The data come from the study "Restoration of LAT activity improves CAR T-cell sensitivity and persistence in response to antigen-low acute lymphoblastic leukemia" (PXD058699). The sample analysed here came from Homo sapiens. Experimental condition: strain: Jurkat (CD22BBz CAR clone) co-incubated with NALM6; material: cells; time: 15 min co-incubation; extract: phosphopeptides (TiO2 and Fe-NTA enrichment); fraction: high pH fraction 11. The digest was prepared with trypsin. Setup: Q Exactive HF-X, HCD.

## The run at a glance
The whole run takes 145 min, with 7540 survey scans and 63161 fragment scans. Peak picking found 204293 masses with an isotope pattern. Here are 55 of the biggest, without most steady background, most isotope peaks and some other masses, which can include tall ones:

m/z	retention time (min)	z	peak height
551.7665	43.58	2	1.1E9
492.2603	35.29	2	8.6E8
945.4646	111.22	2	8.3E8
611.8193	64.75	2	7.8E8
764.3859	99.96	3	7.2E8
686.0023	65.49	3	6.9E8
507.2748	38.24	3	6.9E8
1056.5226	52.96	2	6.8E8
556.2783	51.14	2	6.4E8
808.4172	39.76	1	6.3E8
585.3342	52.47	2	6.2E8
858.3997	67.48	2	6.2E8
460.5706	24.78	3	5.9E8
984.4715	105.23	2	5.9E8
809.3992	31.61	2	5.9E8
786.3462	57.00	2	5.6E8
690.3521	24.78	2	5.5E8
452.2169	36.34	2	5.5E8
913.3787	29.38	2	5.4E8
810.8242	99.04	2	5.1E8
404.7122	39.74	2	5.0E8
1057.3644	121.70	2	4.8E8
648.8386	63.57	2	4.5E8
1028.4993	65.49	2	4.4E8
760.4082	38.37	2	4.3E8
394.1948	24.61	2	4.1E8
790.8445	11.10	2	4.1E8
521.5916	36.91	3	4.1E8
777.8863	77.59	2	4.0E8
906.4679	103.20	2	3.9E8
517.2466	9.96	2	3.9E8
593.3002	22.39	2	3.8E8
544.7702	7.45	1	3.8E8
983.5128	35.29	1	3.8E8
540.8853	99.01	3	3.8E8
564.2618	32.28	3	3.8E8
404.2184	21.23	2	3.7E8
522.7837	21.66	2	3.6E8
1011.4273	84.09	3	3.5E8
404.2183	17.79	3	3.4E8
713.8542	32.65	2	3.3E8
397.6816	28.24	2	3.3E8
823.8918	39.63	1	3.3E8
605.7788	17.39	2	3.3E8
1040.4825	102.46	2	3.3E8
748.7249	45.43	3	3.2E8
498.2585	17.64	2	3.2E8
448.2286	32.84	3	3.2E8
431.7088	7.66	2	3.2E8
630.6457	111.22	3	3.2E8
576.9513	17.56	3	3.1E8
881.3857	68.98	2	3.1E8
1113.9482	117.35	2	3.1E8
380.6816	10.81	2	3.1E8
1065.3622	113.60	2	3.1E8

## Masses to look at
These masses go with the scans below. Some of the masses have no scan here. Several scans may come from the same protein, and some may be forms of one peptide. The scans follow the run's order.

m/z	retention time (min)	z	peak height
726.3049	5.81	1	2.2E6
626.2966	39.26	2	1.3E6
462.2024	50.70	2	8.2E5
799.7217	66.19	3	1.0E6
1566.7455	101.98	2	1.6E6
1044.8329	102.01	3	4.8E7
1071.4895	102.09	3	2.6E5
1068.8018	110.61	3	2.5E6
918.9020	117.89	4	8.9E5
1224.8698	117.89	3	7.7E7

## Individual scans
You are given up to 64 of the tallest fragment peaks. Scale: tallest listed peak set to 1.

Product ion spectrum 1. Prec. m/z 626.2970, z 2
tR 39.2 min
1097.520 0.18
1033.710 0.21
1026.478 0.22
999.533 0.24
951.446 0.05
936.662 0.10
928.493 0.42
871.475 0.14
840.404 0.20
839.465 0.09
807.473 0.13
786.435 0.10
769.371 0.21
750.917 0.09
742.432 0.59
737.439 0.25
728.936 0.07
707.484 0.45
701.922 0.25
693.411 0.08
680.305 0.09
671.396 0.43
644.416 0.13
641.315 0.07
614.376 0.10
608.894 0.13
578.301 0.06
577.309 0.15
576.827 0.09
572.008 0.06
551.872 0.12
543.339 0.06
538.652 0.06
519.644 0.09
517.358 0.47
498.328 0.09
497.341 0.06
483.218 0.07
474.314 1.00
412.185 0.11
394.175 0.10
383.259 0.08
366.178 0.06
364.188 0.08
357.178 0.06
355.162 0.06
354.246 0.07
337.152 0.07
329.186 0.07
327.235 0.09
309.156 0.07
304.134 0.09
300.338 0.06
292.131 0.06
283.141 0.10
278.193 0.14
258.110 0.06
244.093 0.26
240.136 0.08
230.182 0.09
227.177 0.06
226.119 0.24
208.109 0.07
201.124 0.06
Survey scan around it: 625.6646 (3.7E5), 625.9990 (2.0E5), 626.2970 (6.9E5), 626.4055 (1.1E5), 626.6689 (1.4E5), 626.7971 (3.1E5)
Putative peptide: GPAGEAGAS[Phospho]PPVR[Label:13C(6)], firm, 99%
Peak labels: 474.314 = y4, 641.315 = y5, 769.371 = y7, 840.404 = y8, 1026.478 = y10, 1097.520 = y11, 226.119 = b3, 283.141 = b4, 412.185 = b5, 483.218 = b6, 543.339 = y5-H3PO4, 614.376 = y6-H3PO4, 671.396 = y7-H3PO4, 742.432 = y8-H3PO4, 871.475 = y9-H3PO4, 951.446 = y9-H2O, 928.493 = y10-H3PO4, 999.533 = y11-H3PO4, 208.109 = b3-H2O, 394.175 = b5-H2O, 680.305 = b9-H3PO4, 577.309 = precursor-H3PO4++, 258.110 = AGE internal, 355.162 = PAGE internal

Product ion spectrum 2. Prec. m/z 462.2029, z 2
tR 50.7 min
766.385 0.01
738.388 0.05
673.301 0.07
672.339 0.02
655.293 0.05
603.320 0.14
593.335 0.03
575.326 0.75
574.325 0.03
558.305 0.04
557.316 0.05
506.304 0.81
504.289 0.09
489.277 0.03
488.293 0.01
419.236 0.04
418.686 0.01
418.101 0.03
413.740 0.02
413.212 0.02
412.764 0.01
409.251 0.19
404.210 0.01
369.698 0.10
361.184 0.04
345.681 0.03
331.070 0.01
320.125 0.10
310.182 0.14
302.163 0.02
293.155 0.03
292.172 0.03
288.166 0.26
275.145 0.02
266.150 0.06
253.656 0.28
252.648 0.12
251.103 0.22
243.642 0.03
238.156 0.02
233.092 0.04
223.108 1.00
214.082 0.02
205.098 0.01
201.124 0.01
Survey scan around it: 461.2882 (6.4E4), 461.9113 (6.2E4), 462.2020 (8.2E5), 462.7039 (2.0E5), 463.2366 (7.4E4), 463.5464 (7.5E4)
Putative peptide: unidentified

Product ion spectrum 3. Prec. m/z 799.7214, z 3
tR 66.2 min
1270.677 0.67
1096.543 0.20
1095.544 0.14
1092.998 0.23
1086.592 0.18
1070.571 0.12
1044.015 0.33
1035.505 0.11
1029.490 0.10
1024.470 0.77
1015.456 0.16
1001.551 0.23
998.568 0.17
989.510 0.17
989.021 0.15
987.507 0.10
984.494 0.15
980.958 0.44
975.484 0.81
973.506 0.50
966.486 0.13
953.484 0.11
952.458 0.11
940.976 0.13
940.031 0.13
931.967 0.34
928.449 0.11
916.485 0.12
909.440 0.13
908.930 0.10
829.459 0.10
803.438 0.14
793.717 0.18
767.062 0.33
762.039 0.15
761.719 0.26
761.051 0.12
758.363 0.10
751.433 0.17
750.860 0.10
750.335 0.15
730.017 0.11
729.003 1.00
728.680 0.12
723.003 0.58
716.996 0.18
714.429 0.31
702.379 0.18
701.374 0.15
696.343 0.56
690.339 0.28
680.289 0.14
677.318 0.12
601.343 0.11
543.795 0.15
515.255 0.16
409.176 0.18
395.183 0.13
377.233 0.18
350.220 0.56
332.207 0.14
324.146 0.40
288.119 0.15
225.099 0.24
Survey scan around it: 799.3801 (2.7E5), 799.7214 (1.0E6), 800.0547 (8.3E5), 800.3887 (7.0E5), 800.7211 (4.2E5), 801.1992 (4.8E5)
Putative peptide: LVHSGSGC[Carbamidomethyl]R[Label:13C(6)]S[Phospho]PSLGSDLTFATR[Label:13C(6)], firm, 98%
Peak labels: 601.343 = y5, 714.429 = y6, 829.459 = y7, 916.485 = y8, 973.506 = y9, 1086.592 = y10, 543.795 = y10++, 1270.677 = y12, 908.930 = y16++, 980.958 = y18++, 1024.470 = y19++, 1092.998 = y20++, 729.003 = y20+++, 350.220 = b3, 931.967 = y18-H3PO4++, 975.484 = y19-H3PO4++, 1015.456 = y19-H2O++, 1044.015 = y20-H3PO4++, 332.207 = b3-H2O, 1029.490 = b10-H3PO4, 515.255 = b10-H3PO4++, 767.062 = precursor-H3PO4+++, 793.717 = precursor-H2O+++, 225.099 = HS internal, 909.440 = y16++ isotope

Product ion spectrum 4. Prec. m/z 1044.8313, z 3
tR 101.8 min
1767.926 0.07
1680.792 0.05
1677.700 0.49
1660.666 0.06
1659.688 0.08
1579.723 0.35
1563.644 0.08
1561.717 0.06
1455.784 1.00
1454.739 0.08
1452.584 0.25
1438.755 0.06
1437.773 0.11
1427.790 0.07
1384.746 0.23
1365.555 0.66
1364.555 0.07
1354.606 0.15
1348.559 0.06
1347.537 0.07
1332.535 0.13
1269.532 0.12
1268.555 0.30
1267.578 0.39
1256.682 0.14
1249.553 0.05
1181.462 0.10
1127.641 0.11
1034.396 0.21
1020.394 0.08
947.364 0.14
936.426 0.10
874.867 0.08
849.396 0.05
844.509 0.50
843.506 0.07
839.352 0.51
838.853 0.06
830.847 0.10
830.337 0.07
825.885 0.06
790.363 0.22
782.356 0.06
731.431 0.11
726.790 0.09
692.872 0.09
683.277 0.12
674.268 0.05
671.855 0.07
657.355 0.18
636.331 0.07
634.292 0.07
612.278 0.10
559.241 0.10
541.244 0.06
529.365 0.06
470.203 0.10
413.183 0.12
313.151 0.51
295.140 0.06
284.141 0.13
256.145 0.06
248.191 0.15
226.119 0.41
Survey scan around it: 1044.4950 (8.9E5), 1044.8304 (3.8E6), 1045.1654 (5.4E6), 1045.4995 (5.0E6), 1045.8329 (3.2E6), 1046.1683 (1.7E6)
Putative peptide: K[Label:2H(4)]PSLVSDLPWEGAAPQSPSFSGSEDSGS[Phospho]PK[Label:2H(4)], fair, 80%; else K[Label:2H(4)]PSLVSDLPWEGAAPQSPSFSGSEDS[Phospho]GSPK[Label:2H(4)], speculative, 20%
Peak labels for the first candidate: 248.191 = y2, 559.241 = y5, 674.268 = y6, 947.364 = y9, 1034.396 = y10, 1181.462 = y11, 1365.555 = y13, 683.277 = y13++, 1452.584 = y14, 726.790 = y14++, 1677.700 = y16, 839.352 = y16++, 874.867 = y17++, 529.365 = b5, 731.431 = b7, 844.509 = b8, 1127.641 = b10, 1256.682 = b11, 657.355 = b12++, 1384.746 = b13, 692.872 = b13++, 1455.784 = b14, 1767.926 = b17, 849.396 = y9-H3PO4, 936.426 = y10-H3PO4, 1267.578 = y13-H3PO4, 1347.537 = y13-H2O, 634.292 = y13-H3PO4++, 1354.606 = y14-H3PO4, 1579.723 = y16-H3PO4, 1659.688 = y16-H2O, 1660.666 = y16-NH3, 790.363 = y16-H3PO4++, 830.337 = y16-H2O++, 830.847 = y16-NH3++, 825.885 = y17-H3PO4++, 1437.773 = b14-H2O, 1438.755 = b14-NH3, 1427.790 = a14, 226.119 = PQ internal, 256.145 = PW-CO internal, 284.141 = PW internal, 295.140 = PQS-H2O internal, 313.151 = PQS internal, 413.183 = PWE internal, 470.203 = PWEG internal, 541.244 = PWEGA internal, 612.278 = PWEGAA internal

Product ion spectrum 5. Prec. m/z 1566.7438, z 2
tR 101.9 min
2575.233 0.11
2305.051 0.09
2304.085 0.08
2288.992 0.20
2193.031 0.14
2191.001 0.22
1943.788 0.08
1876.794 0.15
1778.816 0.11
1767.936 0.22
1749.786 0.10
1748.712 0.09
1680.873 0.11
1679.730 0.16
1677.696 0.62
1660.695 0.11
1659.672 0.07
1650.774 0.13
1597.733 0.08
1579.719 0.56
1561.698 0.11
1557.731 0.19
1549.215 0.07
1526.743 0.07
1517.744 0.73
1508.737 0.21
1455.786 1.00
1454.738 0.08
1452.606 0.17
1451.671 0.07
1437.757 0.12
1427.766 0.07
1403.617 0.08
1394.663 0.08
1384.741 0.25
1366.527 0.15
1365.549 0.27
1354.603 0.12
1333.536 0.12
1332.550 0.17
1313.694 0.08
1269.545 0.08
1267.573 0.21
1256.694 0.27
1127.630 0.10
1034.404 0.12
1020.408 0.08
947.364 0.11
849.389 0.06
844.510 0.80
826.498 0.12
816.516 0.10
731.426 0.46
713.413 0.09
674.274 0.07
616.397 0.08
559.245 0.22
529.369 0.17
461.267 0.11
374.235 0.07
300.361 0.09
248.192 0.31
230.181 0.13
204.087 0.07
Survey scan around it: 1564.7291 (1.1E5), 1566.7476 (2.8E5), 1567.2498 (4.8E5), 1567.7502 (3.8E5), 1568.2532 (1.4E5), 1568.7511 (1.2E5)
Putative peptide: K[Label:2H(4)]PSLVSDLPWEGAAPQSPSFSGSEDSGS[Phospho]PK[Label:2H(4)], good, 85%; else K[Label:2H(4)]PSLVSDLPWEGAAPQSPSFSGSEDS[Phospho]GSPK[Label:2H(4)], speculative, 15%
Peak labels for the first candidate: 248.192 = y2, 559.245 = y5, 674.274 = y6, 947.364 = y9, 1034.404 = y10, 1365.549 = y13, 1452.606 = y14, 1677.696 = y16, 1748.712 = y17, 1876.794 = y19, 2288.992 = y22, 230.181 = b2, 529.369 = b5, 616.397 = b6, 731.426 = b7, 844.510 = b8, 1127.630 = b10, 1256.694 = b11, 1313.694 = b12, 1384.741 = b13, 1455.786 = b14, 1680.873 = b16, 1767.936 = b17, 374.235 = y4-H3PO4, 461.267 = y5-H3PO4, 849.389 = y9-H3PO4, 1267.573 = y13-H3PO4, 1354.603 = y14-H3PO4, 1579.719 = y16-H3PO4, 1659.672 = y16-H2O, 1660.695 = y16-NH3, 1650.774 = y17-H3PO4, 1778.816 = y19-H3PO4, 2191.001 = y22-H3PO4, 2304.085 = y23-H3PO4, 1451.671 = y29-H3PO4++, 713.413 = b7-H2O, 826.498 = b8-H2O, 1437.757 = b14-H2O, 816.516 = a8, 1517.744 = precursor-H3PO4++, 1557.731 = precursor-H2O++

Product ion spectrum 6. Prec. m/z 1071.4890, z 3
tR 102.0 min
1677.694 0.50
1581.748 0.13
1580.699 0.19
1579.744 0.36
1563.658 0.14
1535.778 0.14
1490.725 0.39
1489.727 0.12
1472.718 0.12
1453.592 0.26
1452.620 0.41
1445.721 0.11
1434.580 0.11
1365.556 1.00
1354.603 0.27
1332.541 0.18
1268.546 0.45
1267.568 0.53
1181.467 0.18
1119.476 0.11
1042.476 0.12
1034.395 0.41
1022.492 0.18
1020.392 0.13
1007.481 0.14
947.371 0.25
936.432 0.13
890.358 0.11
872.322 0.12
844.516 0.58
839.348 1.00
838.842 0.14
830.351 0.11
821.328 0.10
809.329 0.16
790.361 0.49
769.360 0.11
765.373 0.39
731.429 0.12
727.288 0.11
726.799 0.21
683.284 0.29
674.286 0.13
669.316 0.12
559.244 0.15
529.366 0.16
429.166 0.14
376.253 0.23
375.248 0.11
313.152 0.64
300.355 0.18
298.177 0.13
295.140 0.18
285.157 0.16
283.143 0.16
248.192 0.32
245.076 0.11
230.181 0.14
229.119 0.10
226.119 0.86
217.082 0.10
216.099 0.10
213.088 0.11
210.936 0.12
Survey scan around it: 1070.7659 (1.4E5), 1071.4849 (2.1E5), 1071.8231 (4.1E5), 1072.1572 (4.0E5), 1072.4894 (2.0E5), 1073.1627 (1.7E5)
Putative peptide: K[Label:2H(4)]PSLVS[Phospho]DLPWEGAAPQSPSFSGSEDSGS[Phospho]PK[Label:2H(4)], speculative, 35%; else K[Label:2H(4)]PSLVSDLPWEGAAPQS[Phospho]PSFSGSEDSGS[Phospho]PK[Label:2H(4)], speculative, 25%; else K[Label:2H(4)]PSLVS[Phospho]DLPWEGAAPQSPSFSGSEDS[Phospho]GSPK[Label:2H(4)], speculative, 15%; else K[Label:2H(4)]PSLVSDLPWEGAAPQS[Phospho]PSFSGSEDS[Phospho]GSPK[Label:2H(4)], speculative, 10%
Peak labels for the first candidate: 248.192 = y2, 559.244 = y5, 890.358 = y8, 947.371 = y9, 1034.395 = y10, 1181.467 = y11, 1365.556 = y13, 683.284 = y13++, 726.799 = y14++, 1677.694 = y16, 839.348 = y16++, 230.181 = b2, 529.366 = b5, 872.322 = y8-H2O, 936.432 = y10-H3PO4, 1267.568 = y13-H3PO4, 674.286 = y13-H2O++, 1354.603 = y14-H3PO4, 1434.580 = y14-H2O, 1579.744 = y16-H3PO4, 790.361 = y16-H3PO4++, 830.351 = y16-H2O++, 1007.481 = b19-H2O++, 216.099 = QS internal, 217.082 = SE internal, 226.119 = PQ internal, 229.119 = DL internal, 245.076 = ED internal, 295.140 = PQS-H2O internal, 298.177 = PSL internal, 313.152 = PQS internal

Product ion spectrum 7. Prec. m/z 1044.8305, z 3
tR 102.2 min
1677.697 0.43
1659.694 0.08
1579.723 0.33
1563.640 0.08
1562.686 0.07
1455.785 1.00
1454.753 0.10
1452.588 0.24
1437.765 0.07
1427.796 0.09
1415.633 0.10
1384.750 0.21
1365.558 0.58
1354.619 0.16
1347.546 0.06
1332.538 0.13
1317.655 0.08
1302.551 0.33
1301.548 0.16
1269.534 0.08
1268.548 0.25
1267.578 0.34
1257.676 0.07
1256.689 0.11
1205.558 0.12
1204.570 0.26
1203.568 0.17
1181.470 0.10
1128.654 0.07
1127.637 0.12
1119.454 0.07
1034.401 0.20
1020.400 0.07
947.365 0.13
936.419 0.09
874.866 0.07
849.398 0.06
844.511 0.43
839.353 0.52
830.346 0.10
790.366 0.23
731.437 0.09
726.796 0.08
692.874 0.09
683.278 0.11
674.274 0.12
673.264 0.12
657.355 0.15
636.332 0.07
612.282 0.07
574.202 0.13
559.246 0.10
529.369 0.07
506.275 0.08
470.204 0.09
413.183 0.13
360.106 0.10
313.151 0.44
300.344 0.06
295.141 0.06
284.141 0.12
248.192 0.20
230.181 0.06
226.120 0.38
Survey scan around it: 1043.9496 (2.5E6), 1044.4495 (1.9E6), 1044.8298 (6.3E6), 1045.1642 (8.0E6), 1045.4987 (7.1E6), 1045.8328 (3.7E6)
Same neutral mass as scan 5, in a different charge state and at about the same time. Recurring here: that scan's y2, y5, y6, y9, y10, y13, y14 and y16.
Putative peptide: K[Label:2H(4)]PSLVSDLPWEGAAPQSPSFSGSEDSGS[Phospho]PK[Label:2H(4)], fair, 80%; else K[Label:2H(4)]PSLVSDLPWEGAAPQSPSFSGSEDS[Phospho]GSPK[Label:2H(4)], speculative, 15%
Peak labels for the first candidate: 248.192 = y2, 559.246 = y5, 674.274 = y6, 947.365 = y9, 1034.401 = y10, 1181.470 = y11, 1365.558 = y13, 683.278 = y13++, 1452.588 = y14, 726.796 = y14++, 1677.697 = y16, 839.353 = y16++, 874.866 = y17++, 1302.551 = y25++, 230.181 = b2, 529.369 = b5, 731.437 = b7, 844.511 = b8, 1127.637 = b10, 1256.689 = b11, 657.355 = b12++, 1384.750 = b13, 692.874 = b13++, 1455.785 = b14, 849.398 = y9-H3PO4, 936.419 = y10-H3PO4, 1267.578 = y13-H3PO4, 1347.546 = y13-H2O, 1354.619 = y14-H3PO4, 1563.640 = y15-NH3, 1579.723 = y16-H3PO4, 1659.694 = y16-H2O, 790.366 = y16-H3PO4++, 830.346 = y16-H2O++, 1437.765 = b14-H2O, 1427.796 = a14, 226.120 = PQ internal, 284.141 = PW internal, 295.141 = PQS-H2O internal, 313.151 = PQS internal, 413.183 = PWE internal, 470.204 = PWEG internal, 612.282 = PWEGAA internal

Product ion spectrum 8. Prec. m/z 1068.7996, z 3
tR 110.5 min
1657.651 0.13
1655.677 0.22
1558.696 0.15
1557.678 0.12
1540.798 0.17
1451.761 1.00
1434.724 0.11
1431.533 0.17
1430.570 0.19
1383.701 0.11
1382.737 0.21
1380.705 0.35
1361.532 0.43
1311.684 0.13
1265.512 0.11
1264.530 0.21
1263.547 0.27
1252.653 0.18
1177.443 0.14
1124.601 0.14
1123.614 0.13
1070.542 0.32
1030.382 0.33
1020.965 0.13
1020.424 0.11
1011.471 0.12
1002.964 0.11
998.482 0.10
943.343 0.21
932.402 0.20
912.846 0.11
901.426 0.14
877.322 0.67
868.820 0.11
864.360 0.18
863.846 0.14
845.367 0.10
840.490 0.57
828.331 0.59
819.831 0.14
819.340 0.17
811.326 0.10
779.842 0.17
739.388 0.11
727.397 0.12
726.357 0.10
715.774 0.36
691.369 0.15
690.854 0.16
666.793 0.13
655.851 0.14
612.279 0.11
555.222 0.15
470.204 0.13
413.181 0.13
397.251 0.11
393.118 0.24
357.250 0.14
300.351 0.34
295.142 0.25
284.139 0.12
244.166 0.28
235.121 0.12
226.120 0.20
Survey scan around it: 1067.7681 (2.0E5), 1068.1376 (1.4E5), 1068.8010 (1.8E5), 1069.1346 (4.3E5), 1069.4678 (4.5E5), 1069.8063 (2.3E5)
Putative peptide: KPSLVSDLPWEGAAPQS[Phospho]PSFSGSEDSGS[Phospho]PK, fair, 70%; else KPSLVSDLPWEGAAPQS[Phospho]PSFSGSEDS[Phospho]GSPK, speculative, 15%
Peak labels for the first candidate: 244.166 = y2, 555.222 = y5, 943.343 = y9, 1030.382 = y10, 1177.443 = y11, 1361.532 = y13, 877.322 = y16++, 912.846 = y17++, 727.397 = b7, 840.490 = b8, 1123.614 = b10, 1252.653 = b11, 1380.705 = b13, 690.854 = b13++, 1451.761 = b14, 845.367 = y9-H3PO4, 932.402 = y10-H3PO4, 1263.547 = y13-H3PO4, 1430.570 = y14-H3PO4, 715.774 = y14-H3PO4++, 1655.677 = y16-H3PO4, 828.331 = y16-H3PO4++, 868.820 = y16-NH3++, 863.846 = y17-H3PO4++, 1434.724 = b14-NH3, 226.120 = PQ internal, 284.139 = PW internal, 393.118 = PQS[Phospho] internal, 413.181 = PWE internal, 470.204 = PWEG internal, 612.279 = PWEGAA internal

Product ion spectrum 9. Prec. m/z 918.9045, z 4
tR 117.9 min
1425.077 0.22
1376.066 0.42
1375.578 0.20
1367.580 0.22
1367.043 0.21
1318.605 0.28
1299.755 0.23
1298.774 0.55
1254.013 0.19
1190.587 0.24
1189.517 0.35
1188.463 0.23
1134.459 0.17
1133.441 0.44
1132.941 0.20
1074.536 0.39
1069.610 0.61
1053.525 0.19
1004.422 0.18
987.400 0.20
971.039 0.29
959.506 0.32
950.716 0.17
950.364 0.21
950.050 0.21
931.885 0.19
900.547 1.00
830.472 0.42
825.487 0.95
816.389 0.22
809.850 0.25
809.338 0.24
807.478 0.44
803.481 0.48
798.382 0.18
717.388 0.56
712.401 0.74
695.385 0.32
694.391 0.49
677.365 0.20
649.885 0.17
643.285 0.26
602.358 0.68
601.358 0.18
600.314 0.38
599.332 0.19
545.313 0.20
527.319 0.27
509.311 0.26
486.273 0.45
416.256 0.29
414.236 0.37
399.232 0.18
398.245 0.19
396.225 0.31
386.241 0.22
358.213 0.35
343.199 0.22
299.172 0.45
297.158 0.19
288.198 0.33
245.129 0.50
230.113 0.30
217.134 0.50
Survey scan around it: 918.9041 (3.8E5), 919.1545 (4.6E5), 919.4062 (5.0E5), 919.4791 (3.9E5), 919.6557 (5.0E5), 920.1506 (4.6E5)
Putative peptide: LGGSVLGQIPFLQNC[Carbamidomethyl]EDEDS[Phospho]DEDDELDSVQHK[Label:2H(4)], good, 90%
Peak labels: 288.198 = y2, 416.256 = y3, 602.358 = y5, 717.388 = y6, 830.472 = y7, 959.506 = y8, 1074.536 = y9, 1318.605 = y11, 950.050 = y23+++, 414.236 = b5, 527.319 = b6, 712.401 = b8, 825.487 = b9, 1069.610 = b11, 398.245 = y3-H2O, 399.232 = y3-NH3, 809.338 = y14-H3PO4++, 1132.941 = y19-H3PO4++, 1367.043 = y22-H2O++, 1375.578 = y23-H3PO4++, 297.158 = b4-H2O, 396.225 = b5-H2O, 509.311 = b6-H2O, 694.391 = b8-H2O, 695.385 = b8-NH3, 807.478 = b9-H2O, 386.241 = a5, 217.134 = PF-CO internal, 245.129 = PF internal, 299.172 = LGQ internal, 358.213 = IPF internal, 486.273 = QIPF internal, 600.314 = PFLQN internal, 1133.441 = y19-H3PO4++ isotope

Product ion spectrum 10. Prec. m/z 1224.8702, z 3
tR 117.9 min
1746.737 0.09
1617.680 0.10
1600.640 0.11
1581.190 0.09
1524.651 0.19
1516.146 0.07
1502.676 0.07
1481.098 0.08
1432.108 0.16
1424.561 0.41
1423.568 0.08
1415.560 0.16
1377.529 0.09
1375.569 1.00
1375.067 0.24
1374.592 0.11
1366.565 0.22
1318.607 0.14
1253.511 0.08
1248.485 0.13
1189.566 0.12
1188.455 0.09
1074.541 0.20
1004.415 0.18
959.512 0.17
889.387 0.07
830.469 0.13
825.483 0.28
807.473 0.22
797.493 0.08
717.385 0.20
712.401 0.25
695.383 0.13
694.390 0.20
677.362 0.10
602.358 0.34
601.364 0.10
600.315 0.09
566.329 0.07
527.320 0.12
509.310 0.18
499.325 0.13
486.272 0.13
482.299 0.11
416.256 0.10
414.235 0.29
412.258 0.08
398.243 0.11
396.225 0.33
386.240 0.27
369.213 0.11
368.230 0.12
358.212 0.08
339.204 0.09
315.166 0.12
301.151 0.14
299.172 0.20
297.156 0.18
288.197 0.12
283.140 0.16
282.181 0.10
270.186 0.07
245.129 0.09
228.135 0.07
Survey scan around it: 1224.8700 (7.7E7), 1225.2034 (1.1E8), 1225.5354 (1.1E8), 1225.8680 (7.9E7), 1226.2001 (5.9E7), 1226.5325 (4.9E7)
The same neutral mass as scan 9, in a different charge state and at about the same time. Shared peaks include scan 9's y2, y3, y5, y6, y7, y8, y9 and y11.
Putative peptide: LGGSVLGQIPFLQNC[Carbamidomethyl]EDEDS[Phospho]DEDDELDSVQHK[Label:2H(4)], firm, 99%
Peak labels: 288.197 = y2, 416.256 = y3, 602.358 = y5, 717.385 = y6, 830.469 = y7, 959.512 = y8, 1074.541 = y9, 1189.566 = y10, 1318.607 = y11, 1600.640 = y13, 1424.561 = y23++, 1481.098 = y24++, 228.135 = b3, 315.166 = b4, 414.235 = b5, 527.320 = b6, 712.401 = b8, 825.483 = b9, 270.186 = y2-H2O, 398.243 = y3-H2O, 1617.680 = y14-H3PO4, 1746.737 = y15-H3PO4, 1253.511 = y21-H3PO4++, 1375.569 = y23-H3PO4++, 1415.560 = y23-H2O++, 1432.108 = y24-H3PO4++, 1524.651 = y26-H3PO4++, 1581.190 = y27-H3PO4++, 297.156 = b4-H2O, 396.225 = b5-H2O, 509.310 = b6-H2O, 566.329 = b7-H2O, 694.390 = b8-H2O, 807.473 = b9-H2O, 386.240 = a5, 499.325 = a6, 797.493 = a9, 245.129 = PF internal, 299.172 = LGQ internal, 301.151 = GGSV internal, 339.204 = QIP internal, 358.212 = IPF internal, 412.258 = LGQI internal, 486.272 = QIPF internal, 600.315 = PFLQN internal

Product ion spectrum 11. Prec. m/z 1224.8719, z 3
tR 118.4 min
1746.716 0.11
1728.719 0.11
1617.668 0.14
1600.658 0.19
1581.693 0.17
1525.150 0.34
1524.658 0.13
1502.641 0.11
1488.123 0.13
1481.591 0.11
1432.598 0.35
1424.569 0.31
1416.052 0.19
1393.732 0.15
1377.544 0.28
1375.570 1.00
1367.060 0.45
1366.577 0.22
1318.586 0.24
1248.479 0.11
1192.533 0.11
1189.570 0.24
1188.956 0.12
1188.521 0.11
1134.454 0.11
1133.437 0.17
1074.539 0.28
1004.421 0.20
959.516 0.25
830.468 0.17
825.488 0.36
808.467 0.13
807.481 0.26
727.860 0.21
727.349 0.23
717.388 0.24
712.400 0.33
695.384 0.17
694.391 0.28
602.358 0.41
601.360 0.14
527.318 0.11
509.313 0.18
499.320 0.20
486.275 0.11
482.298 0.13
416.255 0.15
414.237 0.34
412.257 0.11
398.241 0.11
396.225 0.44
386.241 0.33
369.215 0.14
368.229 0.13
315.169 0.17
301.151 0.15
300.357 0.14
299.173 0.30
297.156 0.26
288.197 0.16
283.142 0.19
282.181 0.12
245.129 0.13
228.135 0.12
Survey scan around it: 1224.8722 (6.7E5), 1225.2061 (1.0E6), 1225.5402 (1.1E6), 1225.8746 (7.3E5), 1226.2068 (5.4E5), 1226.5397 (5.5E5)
Same neutral mass as scan 9, in a different charge state and at about the same time. Shared peaks include that scan's y2, y3, y5, y6, y7, y8, y9 and y11.
Putative peptide: LGGSVLGQIPFLQNC[Carbamidomethyl]EDEDS[Phospho]DEDDELDSVQHK[Label:2H(4)], firm, 99%
Peak labels: 288.197 = y2, 416.255 = y3, 602.358 = y5, 717.388 = y6, 830.468 = y7, 959.516 = y8, 1074.539 = y9, 1189.570 = y10, 1318.586 = y11, 1600.658 = y13, 1424.569 = y23++, 228.135 = b3, 315.169 = b4, 414.237 = b5, 527.318 = b6, 712.400 = b8, 825.488 = b9, 1502.641 = y13-H3PO4, 1617.668 = y14-H3PO4, 1746.716 = y15-H3PO4, 1375.570 = y23-H3PO4++, 1416.052 = y23-NH3++, 1524.658 = y26-H3PO4++, 297.156 = b4-H2O, 396.225 = b5-H2O, 509.313 = b6-H2O, 694.391 = b8-H2O, 695.384 = b8-NH3, 807.481 = b9-H2O, 808.467 = b9-NH3, 386.241 = a5, 245.129 = PF internal, 299.173 = LGQ internal, 301.151 = GGSV internal, 398.241 = VLGQ internal, 412.257 = LGQI internal, 486.275 = QIPF internal, 1525.150 = y26-H3PO4++ isotope

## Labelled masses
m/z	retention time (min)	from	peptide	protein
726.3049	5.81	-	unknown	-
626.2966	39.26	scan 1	GPAGEAGAS[Phospho]PPVR[Label:13C(6)]	SNTB2
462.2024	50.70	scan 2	unknown	-
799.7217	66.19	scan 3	LVHSGSGC[Carbamidomethyl]R[Label:13C(6)]S[Phospho]PSLGSDLTFATR[Label:13C(6)]	SNTB2
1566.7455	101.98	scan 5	K[Label:2H(4)]PSLVSDLPWEGAAPQSPSFSGSEDSGS[Phospho]PK[Label:2H(4)] (site uncertain)	SNTB2
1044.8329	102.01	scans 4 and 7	K[Label:2H(4)]PSLVSDLPWEGAAPQSPSFSGSEDSGS[Phospho]PK[Label:2H(4)] (site uncertain)	SNTB2
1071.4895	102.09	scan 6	K[Label:2H(4)]PSLVS[Phospho]DLPWEGAAPQSPSFSGSEDSGS[Phospho]PK[Label:2H(4)] (site uncertain)	SNTB2
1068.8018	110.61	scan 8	KPSLVSDLPWEGAAPQS[Phospho]PSFSGSEDSGS[Phospho]PK (site uncertain)	SNTB2
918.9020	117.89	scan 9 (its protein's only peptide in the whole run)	LGGSVLGQIPFLQNC[Carbamidomethyl]EDEDS[Phospho]DEDDELDSVQHK[Label:2H(4)]	STRN4 (rests on one peptide)
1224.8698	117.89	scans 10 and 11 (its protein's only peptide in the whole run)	LGGSVLGQIPFLQNC[Carbamidomethyl]EDEDS[Phospho]DEDDELDSVQHK[Label:2H(4)]	STRN4 (rests on one peptide)

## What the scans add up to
- Scans 1, 3, 4, 5, 6, 7 and 8: 3 peptides of Beta-2-syntrophin (SNTB2, Q13425). These scans cover residues 102-114, 206-235 and 384-405 of its 540 residues.